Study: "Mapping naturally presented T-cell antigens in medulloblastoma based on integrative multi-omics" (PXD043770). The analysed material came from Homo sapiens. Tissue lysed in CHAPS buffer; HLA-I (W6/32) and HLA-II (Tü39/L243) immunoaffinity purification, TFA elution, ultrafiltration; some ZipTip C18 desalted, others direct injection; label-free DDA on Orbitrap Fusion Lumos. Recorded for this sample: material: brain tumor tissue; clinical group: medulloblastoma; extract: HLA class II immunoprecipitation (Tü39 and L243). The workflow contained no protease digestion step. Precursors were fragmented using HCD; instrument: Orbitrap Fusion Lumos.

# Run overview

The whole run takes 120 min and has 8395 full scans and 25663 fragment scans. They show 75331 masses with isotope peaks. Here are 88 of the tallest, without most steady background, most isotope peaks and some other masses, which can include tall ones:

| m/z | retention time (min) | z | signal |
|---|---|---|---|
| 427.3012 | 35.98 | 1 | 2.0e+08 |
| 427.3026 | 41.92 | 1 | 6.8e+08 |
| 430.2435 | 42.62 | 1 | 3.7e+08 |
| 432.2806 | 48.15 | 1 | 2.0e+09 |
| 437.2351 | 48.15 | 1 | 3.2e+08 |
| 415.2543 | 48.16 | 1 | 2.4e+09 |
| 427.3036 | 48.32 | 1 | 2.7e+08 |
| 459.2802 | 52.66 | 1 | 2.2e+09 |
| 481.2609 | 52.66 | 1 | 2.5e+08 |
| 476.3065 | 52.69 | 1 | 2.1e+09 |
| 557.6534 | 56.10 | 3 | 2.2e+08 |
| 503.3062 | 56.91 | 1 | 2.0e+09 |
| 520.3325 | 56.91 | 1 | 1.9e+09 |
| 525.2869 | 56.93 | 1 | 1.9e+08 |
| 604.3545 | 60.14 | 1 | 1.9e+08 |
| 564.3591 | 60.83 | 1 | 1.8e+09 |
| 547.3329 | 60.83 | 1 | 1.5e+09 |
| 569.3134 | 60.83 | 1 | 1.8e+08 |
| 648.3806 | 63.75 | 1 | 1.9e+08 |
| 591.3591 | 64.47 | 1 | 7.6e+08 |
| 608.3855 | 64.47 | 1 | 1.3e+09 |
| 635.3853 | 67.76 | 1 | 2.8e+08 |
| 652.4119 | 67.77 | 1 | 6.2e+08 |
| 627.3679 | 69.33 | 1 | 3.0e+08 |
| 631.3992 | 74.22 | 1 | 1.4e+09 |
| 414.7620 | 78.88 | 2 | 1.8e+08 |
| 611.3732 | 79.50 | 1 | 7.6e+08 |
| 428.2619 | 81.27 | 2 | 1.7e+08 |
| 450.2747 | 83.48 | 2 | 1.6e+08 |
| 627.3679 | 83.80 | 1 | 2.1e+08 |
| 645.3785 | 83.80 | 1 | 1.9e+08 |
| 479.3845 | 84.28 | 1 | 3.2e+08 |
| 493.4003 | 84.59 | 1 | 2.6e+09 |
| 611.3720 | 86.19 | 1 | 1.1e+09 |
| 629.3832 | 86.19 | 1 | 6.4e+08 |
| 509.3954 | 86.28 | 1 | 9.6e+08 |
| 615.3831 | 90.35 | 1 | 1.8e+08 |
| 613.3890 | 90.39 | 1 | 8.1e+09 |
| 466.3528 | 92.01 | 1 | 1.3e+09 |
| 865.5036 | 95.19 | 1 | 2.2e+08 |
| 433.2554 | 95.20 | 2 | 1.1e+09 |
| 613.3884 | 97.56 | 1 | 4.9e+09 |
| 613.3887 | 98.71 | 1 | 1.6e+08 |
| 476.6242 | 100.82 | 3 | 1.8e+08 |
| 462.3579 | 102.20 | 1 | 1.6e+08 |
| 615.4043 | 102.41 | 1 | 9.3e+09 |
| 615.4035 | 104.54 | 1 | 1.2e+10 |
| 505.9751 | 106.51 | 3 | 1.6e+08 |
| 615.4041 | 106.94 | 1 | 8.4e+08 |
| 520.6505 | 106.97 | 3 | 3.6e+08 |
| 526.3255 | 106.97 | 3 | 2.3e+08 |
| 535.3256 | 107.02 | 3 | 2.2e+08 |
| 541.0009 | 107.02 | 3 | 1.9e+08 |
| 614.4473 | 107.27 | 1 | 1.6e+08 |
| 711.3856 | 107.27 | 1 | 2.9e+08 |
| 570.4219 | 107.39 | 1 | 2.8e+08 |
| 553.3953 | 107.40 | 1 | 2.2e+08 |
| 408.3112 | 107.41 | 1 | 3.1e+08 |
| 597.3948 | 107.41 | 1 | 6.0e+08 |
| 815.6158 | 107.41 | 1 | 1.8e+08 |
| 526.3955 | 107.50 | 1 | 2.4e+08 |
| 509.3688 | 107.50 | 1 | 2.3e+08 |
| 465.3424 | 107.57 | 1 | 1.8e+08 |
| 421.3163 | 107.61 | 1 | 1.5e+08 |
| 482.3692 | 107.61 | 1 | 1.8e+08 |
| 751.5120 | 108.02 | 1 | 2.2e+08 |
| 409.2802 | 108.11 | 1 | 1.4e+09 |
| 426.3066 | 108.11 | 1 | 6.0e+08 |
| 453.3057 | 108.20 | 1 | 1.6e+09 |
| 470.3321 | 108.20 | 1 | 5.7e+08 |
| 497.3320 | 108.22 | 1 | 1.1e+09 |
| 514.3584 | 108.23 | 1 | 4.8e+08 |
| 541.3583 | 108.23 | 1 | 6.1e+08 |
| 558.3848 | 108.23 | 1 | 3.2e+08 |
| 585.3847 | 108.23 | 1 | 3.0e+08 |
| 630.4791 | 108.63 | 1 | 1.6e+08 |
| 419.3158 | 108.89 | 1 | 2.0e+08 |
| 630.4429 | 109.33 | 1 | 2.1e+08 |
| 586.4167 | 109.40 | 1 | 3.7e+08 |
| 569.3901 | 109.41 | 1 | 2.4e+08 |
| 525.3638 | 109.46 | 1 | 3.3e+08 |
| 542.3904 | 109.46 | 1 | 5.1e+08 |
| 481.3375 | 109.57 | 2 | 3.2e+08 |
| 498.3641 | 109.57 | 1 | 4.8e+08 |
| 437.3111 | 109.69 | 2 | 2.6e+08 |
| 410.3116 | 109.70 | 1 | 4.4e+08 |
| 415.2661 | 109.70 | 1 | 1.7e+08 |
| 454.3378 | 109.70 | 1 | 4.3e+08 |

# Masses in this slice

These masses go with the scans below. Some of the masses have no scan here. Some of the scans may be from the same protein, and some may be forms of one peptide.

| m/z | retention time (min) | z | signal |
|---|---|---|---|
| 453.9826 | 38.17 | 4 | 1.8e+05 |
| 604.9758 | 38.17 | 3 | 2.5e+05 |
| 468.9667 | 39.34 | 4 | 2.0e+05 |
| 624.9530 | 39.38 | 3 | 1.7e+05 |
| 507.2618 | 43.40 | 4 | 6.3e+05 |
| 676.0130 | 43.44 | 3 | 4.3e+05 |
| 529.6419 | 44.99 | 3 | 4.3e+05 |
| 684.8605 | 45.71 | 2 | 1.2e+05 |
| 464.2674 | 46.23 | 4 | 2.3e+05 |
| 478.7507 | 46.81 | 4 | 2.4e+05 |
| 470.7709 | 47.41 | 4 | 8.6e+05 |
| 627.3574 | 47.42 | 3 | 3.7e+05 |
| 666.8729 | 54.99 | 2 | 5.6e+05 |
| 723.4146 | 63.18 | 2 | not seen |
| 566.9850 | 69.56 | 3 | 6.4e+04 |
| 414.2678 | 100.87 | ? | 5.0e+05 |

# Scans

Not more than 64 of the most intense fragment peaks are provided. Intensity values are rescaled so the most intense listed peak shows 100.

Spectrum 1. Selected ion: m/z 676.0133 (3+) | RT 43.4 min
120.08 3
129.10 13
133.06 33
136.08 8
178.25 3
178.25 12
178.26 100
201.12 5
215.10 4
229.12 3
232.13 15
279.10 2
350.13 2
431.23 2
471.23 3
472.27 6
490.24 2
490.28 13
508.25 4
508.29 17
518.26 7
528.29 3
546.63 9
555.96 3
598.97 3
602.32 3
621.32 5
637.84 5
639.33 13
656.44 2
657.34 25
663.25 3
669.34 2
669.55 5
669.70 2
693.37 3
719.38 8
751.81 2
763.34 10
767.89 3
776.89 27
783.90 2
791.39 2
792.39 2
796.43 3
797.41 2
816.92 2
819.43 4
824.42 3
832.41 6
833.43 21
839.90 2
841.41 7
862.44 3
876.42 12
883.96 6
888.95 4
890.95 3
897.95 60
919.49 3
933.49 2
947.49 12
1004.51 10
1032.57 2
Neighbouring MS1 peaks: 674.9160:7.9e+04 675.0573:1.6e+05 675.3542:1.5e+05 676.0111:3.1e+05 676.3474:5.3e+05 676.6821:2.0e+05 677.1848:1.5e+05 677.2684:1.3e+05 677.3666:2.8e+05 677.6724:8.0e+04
Matched peaks: b15 2+ = 897.95; y1 = 133.06; b13 2+ = 776.89; b14 2+ = 833.43; y2 = 232.13; b7 = 876.42; b16 2+ = 947.49; b6 = 763.34; b8 = 1004.51; immonium Y = 136.08; b12 2+ = 719.38; int(DI-CO) = 201.12; b11 2+ = 637.84; y2-NH3 = 215.10; b15-H2O 2+ = 888.95; b13-H2O 2+ = 767.89; int(DI) = 229.12; b4 = 471.23; b10 2+ = 602.32; b14-H2O 2+ = 824.42; int(DY) = 279.10; int(AYD) = 350.13
Interpretation: AQRDYELKKAAYDIEVN
Confidence: confident, 99%
From: Flotillin-1 (FLOT1, O75955)

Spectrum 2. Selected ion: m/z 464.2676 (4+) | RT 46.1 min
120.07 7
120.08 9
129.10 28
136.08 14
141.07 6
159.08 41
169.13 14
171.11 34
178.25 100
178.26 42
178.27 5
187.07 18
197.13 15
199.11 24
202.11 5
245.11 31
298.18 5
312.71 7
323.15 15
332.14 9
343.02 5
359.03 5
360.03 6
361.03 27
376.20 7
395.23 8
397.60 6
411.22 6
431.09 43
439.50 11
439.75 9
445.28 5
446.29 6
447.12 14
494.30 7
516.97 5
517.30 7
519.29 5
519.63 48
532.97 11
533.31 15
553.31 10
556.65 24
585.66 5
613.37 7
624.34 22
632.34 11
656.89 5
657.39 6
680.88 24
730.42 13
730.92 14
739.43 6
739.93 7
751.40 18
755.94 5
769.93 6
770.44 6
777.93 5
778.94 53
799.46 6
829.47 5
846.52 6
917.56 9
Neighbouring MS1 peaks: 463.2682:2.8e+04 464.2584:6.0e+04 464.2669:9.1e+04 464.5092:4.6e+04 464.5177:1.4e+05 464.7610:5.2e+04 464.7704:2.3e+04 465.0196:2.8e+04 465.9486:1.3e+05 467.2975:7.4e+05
Matched peaks: y15 2+ = 778.94; y15 3+ = 519.63; y13 2+ = 680.88; b2 = 197.13; b6-H2O = 533.31; a2 = 169.13; y14 2+ 13C = 730.92; y14 2+ = 730.42; y16 3+ = 553.31; b4 = 395.23; y1 = 120.07; b5 = 494.30; y15-NH3 2+ = 770.44; y15-H2O 2+ = 769.93; y16 2+ = 829.47; b3 = 298.18
Interpretation: PVTPVGAQKTALRISQST
Confidence: probable, 90%
From: Nuclear receptor coactivator 2 (NCOA2, Q15596)

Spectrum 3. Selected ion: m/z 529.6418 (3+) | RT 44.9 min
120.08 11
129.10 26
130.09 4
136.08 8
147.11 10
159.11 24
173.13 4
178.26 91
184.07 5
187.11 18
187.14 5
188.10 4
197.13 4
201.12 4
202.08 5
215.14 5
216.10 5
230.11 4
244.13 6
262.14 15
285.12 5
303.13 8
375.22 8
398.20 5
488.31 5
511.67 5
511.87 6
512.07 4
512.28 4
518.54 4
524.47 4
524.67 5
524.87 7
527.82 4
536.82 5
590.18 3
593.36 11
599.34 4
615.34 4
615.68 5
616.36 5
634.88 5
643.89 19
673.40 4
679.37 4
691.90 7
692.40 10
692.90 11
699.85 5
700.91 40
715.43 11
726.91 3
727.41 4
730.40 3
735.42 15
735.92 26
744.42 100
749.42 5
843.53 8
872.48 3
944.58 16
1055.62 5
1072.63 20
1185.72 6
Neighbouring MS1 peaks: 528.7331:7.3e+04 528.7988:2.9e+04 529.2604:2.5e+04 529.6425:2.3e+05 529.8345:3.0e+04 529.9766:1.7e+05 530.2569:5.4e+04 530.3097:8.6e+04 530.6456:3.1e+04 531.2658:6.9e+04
Matched peaks: y13 2+ = 744.42; y12 2+ = 700.91; y13-NH3 2+ = 735.92; y1-H2O = 129.10; a2 = 159.11; y9 = 1072.63; y11 2+ = 643.89; b2 = 187.11; y8 = 944.58; y2 = 262.14; y13-H2O 2+ = 735.42; y10 2+ = 593.36; y12-H2O 2+ 13C2 = 692.90; y6 = 715.43; y12-H2O 2+ 13C = 692.40; y1 = 147.11; y3 = 375.22; y7 = 843.53; int(SNT) = 303.13; y12-H2O 2+ = 691.90; y10 = 1185.72; y2-H2O = 244.13; y4 = 488.31; int(NT) = 216.10; int(TL) = 215.14; y9 2+ = 536.82; y9-NH3 = 1055.62; int(TL-CO) = 187.14; int(SN) = 202.08; int(SNT-H2O) = 285.12; y11-H2O 2+ = 634.88; y5 = 616.36; int(SN-H2O) = 184.07; y9-H2O 2+ = 527.82; int(TL-H2O) = 197.13; y1-NH3 = 130.09; y5-NH3 = 599.34; int(QT) = 230.11; int(NT-CO) = 188.10; b8 = 872.48
Interpretation: VSNTLQTKVQLLDK
Confidence: confident, 99%
From: EMILIN-3 (EMILIN3, Q9NT22)

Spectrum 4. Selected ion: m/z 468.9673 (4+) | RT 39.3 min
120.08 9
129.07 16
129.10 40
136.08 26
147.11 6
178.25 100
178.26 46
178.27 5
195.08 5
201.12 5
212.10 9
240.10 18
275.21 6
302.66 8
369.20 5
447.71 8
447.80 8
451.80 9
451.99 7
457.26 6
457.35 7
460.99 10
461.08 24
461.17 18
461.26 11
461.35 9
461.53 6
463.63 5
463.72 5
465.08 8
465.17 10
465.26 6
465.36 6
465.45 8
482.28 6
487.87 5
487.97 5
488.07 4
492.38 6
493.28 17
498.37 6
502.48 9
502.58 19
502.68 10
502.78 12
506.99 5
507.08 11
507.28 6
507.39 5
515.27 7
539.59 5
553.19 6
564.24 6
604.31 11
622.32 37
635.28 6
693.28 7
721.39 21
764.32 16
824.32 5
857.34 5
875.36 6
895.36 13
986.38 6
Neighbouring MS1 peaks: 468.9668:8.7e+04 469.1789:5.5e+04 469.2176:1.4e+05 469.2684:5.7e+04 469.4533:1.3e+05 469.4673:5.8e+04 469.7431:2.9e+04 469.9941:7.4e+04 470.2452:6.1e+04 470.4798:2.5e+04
Matched peaks: y1-H2O = 129.10; y5 = 622.32; immonium Y = 136.08; y6 = 721.39; b2-H2O = 240.10; y4 = 493.28; y5-H2O = 604.31; y5-H2O 2+ = 302.66; int(ERYD) = 564.24; b7-NH3 = 875.36; y2 = 275.21; y1 = 147.11
Interpretation: EQAERYDEMVESMKK
Confidence: probable, 90%
From: 14-3-3 protein epsilon (YWHAE, P62258)

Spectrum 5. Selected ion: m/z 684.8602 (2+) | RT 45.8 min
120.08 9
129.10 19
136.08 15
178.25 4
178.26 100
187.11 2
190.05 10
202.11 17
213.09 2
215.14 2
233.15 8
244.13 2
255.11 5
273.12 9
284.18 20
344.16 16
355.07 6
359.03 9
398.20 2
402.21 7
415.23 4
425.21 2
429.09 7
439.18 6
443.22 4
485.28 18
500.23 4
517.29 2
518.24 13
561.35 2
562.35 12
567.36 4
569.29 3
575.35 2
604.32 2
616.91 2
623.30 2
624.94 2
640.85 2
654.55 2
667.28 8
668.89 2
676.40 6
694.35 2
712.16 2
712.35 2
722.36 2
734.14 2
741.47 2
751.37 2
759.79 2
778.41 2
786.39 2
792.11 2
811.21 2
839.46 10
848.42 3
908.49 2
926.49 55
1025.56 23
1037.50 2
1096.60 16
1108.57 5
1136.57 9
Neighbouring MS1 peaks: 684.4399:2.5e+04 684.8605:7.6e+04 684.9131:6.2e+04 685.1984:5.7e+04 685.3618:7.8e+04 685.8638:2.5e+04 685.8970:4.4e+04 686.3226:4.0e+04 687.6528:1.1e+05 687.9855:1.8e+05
Matched peaks: y8 = 926.49; y9 = 1025.56; b4 = 344.16; y10 = 1096.60; immonium Y = 136.08; y7 = 839.46; b3 = 273.12; b11 = 1136.57; y2 = 233.15; y6 = 676.40; a11 = 1108.57; b3-H2O = 255.11; a5 = 415.23; b5 = 443.22; y2-H2O = 215.14; y5 = 575.35; b10 = 1037.50; y8-H2O = 908.49; b5-H2O = 425.21; y11-NH3 2+ = 604.32
Interpretation: GSQAVSYTRSVTL
Confidence: confident, 99%
From: IgGFc-binding protein (FCGBP, Q9Y6R7)

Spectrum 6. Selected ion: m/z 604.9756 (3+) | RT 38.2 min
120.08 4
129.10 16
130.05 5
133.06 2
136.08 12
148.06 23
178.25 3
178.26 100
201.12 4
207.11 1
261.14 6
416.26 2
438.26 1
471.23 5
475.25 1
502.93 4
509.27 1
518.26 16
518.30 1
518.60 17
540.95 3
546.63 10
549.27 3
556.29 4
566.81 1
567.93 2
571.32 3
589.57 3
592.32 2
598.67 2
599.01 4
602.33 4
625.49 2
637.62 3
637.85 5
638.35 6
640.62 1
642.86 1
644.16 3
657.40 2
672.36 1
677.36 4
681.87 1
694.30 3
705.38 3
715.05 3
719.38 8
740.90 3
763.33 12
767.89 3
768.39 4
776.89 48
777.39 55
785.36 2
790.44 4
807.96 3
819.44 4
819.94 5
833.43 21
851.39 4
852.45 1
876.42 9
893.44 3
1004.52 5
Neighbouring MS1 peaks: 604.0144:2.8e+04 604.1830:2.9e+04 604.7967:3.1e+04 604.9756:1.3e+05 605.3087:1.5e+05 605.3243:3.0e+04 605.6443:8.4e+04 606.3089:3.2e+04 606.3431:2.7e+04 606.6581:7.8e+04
Against scan 1, the neutral mass is about 213.11 Da lighter. Shared peaks include that scan's b6, b7, b8, b10 2+, b11 2+, b12 2+, b13 2+ and b14 2+.
Matched peaks: b13 2+ 13C = 777.39; b13 2+ = 776.89; y1 = 148.06; b14 2+ = 833.43; immonium Y = 136.08; b6 = 763.33; b7 = 876.42; b12 2+ = 719.38; y2 = 261.14; b11 2+ 13C = 638.35; b8 = 1004.52; b4 = 471.23; y1-H2O = 130.05; b11 2+ = 637.85; b10 2+ = 602.33; b13-H2O 2+ 13C = 768.39; b13-H2O 2+ = 767.89; b9 2+ = 566.81
Interpretation: AQRDYELKKAAYDIE
Confidence: confident, 99%
From: Flotillin-1 (FLOT1, O75955)

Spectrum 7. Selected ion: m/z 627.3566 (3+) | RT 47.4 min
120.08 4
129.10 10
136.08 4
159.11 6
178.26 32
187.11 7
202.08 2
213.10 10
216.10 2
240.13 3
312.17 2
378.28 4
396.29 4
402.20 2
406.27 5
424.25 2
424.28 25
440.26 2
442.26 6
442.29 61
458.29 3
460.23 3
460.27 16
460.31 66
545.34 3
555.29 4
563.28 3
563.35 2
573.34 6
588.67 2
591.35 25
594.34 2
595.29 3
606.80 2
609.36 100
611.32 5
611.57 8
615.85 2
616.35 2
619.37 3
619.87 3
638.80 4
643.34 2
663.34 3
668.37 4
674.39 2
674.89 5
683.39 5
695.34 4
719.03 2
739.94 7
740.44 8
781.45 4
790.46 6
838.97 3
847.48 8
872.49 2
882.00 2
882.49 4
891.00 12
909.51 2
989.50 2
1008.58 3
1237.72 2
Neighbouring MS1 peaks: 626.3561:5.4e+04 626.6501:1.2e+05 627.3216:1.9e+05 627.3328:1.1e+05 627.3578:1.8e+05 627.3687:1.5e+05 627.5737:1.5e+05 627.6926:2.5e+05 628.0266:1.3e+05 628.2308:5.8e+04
Against scan 3, the neutral mass is about 293.14 Da heavier. Recurring here: scan 3's b2 and b8. Moved by the same mass: that scan's y1 to 440.26 (y4 here), y2 to 555.29 (y5 here), y3 to 668.37 (y6 here), y4 to 781.45 (y7 here), y5 to 909.51 (y8 here).
Matched peaks: y16 2+ = 891.00; y2 = 213.10; y13 2+ 13C = 740.44; y15 2+ = 847.48; y13 2+ = 739.94; b2 = 187.11; a2 = 159.11; y14 2+ = 790.46; y12 2+ = 683.39; y12-NH3 2+ = 674.89; y6 = 668.37; y7 = 781.45; y5 = 555.29; y16-NH3 2+ = 882.49; y11 2+ 13C = 619.87; y11 2+ = 619.37; y15-NH3 2+ = 838.97; y9 = 1008.58; y16 3+ = 594.34; y4 = 440.26; y12-H2O 2+ = 674.39; b6 = 643.34; y8 = 909.51; b4 = 402.20; b8 = 872.49; y11 = 1237.72; y16-H2O 2+ = 882.00; y3 = 312.17
Interpretation: VSNTLQTKVQLLDKVHG
Confidence: confident, 99%
From: EMILIN-3 (EMILIN3, Q9NT22)

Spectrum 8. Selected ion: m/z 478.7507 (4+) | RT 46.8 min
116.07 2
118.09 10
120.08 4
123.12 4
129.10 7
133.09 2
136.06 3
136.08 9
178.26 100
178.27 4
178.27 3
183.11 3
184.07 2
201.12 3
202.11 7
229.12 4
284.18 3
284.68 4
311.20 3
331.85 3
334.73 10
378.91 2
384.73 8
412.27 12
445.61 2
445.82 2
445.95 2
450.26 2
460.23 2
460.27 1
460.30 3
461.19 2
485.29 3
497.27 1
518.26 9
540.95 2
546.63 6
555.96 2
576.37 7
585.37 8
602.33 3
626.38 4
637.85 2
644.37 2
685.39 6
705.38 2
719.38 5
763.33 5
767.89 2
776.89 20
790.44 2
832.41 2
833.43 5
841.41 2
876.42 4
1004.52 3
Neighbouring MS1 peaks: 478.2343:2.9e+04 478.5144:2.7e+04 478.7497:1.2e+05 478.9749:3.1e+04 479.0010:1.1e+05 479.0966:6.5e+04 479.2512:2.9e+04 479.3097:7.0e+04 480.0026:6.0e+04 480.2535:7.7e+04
Compared with scan 6, the neutral mass is about 99.07 Da heavier. The peaks in common include that scan's b6, b7, b8, b10 2+, b11 2+, b12 2+, b13 2+ and b14 2+.
Matched peaks: b13 2+ = 776.89; y1 = 118.09; immonium Y = 136.08; b13 3+ = 518.26; b14 2+ = 833.43; b6 = 763.33; b12 2+ = 719.38; y2-H2O = 229.12; b7 = 876.42; b8 = 1004.52; b10 2+ = 602.33; b14 3+ = 555.96; b11 2+ = 637.85; b13-H2O 2+ = 767.89
Interpretation: AQRDYELKKAAYDIEV
Confidence: confident, 99%
From: Flotillin-1 (FLOT1, O75955)

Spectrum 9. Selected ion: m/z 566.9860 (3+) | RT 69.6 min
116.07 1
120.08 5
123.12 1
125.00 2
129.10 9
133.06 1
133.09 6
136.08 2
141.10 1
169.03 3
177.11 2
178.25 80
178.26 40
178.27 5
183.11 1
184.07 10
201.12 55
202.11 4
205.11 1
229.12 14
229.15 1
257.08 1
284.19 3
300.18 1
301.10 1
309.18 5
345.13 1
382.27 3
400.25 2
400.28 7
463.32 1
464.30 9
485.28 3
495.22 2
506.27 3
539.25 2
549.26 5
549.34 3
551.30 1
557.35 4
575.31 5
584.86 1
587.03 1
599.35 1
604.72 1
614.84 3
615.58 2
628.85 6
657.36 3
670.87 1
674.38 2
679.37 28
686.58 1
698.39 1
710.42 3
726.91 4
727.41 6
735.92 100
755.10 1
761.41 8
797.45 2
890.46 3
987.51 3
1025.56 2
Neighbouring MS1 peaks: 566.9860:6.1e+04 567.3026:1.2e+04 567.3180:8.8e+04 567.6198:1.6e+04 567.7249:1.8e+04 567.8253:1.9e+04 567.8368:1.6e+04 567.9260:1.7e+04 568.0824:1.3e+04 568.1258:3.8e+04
Matched peaks: y13 2+ = 735.92; a2 = 201.12; y12 2+ = 679.37; b2 = 229.12; y7 = 761.41; y11 2+ = 628.85; y13-H2O 2+ 13C = 727.41; y5 = 575.31; y13-H2O 2+ = 726.91; y8 = 890.46; y9 = 987.51; y6 = 674.38; b9 = 1025.56; b5 = 599.35; b5 2+ = 300.18
Interpretation: DILTRLPESVERLTG
Confidence: confident, 99%
From: Flotillin-1 (FLOT1, O75955)

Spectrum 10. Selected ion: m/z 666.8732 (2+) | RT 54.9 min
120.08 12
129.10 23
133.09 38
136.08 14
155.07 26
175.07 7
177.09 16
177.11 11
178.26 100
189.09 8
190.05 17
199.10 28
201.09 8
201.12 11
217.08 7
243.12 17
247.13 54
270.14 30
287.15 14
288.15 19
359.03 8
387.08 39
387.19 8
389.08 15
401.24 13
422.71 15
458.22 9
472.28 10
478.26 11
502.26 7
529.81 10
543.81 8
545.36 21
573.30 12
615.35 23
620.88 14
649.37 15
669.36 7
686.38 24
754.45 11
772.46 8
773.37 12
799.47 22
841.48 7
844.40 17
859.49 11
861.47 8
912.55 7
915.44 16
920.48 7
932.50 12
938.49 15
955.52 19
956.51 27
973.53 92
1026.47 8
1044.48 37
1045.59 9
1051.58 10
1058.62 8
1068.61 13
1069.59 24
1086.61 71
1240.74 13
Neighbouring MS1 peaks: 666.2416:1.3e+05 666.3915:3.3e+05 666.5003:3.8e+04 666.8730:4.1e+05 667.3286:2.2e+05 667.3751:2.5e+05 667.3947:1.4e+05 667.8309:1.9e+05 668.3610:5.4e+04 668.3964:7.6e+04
Matched peaks: b10 = 973.53; b11 = 1086.61; y2 = 247.13; b3-H2O = 270.14; b10-NH3 = 956.51; b11-NH3 = 1069.59; b3 = 288.15; b10-H2O = 955.52; b11-H2O = 1068.61; b4 = 401.24; y9 = 932.50; b9 = 859.49; b10-H2O 2+ = 478.26; b8-H2O = 754.45; b5 = 472.28; y10 = 1045.59; b8 = 772.46; b11 2+ = 543.81; a11 = 1058.62; y8 = 861.47; b2 = 175.07; b9-H2O = 841.48
Interpretation: SSILAKTASNIID
Confidence: confident, 99%
From: Ragulator complex protein LAMTOR1 (LAMTOR1, Q6IAA8)

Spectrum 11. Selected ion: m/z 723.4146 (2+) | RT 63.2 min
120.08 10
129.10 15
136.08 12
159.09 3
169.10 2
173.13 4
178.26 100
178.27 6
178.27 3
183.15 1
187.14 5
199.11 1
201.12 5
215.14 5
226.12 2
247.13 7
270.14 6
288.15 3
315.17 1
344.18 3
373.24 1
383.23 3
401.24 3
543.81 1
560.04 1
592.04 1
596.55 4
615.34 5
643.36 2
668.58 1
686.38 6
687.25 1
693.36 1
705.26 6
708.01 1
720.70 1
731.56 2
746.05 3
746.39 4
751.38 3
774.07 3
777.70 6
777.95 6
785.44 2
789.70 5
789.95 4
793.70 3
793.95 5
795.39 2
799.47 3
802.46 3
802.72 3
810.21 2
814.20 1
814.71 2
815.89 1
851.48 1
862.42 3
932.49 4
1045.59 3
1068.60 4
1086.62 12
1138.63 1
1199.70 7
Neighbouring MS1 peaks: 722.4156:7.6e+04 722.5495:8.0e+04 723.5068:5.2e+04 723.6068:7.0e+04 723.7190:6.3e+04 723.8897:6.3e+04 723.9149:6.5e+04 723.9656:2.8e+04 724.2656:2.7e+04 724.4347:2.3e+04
Relative to scan 10, this peptide measures about 113.08 Da heavier. The peaks in common include that scan's y2, y9 and y10. Shifted by that mass: that scan's b2 to 288.15 (b3 here), b3 to 401.24 (b4 here), b10 to 1086.62 (b11 here), b11 to 1199.70 (b12 here).
Matched peaks: b11 = 1086.62; y2 = 247.13; b12 = 1199.70; b3-H2O = 270.14; b2 = 201.12; y9 = 932.49; a2 = 173.13; b11-H2O = 1068.60; b4-H2O = 383.23; y10 = 1045.59; b4 = 401.24; b3 = 288.15; b11 2+ = 543.81; a4 = 373.24
Interpretation: LSSILAKTASNIID
Confidence: probable, 90%
From: Ragulator complex protein LAMTOR1 (LAMTOR1, Q6IAA8)

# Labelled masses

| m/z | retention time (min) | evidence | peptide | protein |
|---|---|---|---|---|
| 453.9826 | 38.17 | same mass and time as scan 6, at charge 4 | AQRDYELKKAAYDIE | FLOT1 |
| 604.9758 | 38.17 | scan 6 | AQRDYELKKAAYDIE | FLOT1 |
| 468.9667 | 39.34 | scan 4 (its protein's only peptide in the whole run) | EQAERYDEMVESMKK | YWHAE (rests on one peptide) |
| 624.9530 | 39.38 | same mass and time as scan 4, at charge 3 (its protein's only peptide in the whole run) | EQAERYDEMVESMKK | YWHAE (rests on one peptide) |
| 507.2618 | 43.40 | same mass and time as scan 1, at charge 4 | AQRDYELKKAAYDIEVN | FLOT1 |
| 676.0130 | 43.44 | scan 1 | AQRDYELKKAAYDIEVN | FLOT1 |
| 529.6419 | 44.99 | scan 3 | VSNTLQTKVQLLDK | EMILIN3 |
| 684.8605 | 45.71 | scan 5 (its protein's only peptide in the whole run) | GSQAVSYTRSVTL | FCGBP (rests on one peptide) |
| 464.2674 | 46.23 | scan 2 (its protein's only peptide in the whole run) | PVTPVGAQKTALRISQST | NCOA2 (rests on one peptide) |
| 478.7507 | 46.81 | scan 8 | AQRDYELKKAAYDIEV | FLOT1 |
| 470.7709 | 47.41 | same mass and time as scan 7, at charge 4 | VSNTLQTKVQLLDKVHG | EMILIN3 |
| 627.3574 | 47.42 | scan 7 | VSNTLQTKVQLLDKVHG | EMILIN3 |
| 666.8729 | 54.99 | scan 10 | SSILAKTASNIID | LAMTOR1 |
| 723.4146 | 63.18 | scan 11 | LSSILAKTASNIID | LAMTOR1 |
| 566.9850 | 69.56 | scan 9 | DILTRLPESVERLTG | FLOT1 |
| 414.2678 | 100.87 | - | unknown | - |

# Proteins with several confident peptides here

- Scans 1, 6, 8 and 9: 4 peptides of Flotillin-1 (FLOT1, O75955). These scans cover residues 212-228 and 399-413 of its 427 residues.
- Scans 3 and 7: 2 peptides of EMILIN-3 (EMILIN3, Q9NT22). These scans cover residues 258-274 of its 766 residues.
- Scans 10 and 11: 2 peptides of Ragulator complex protein LAMTOR1 (LAMTOR1, Q6IAA8). These scans cover residues 54-67 of its 161 residues.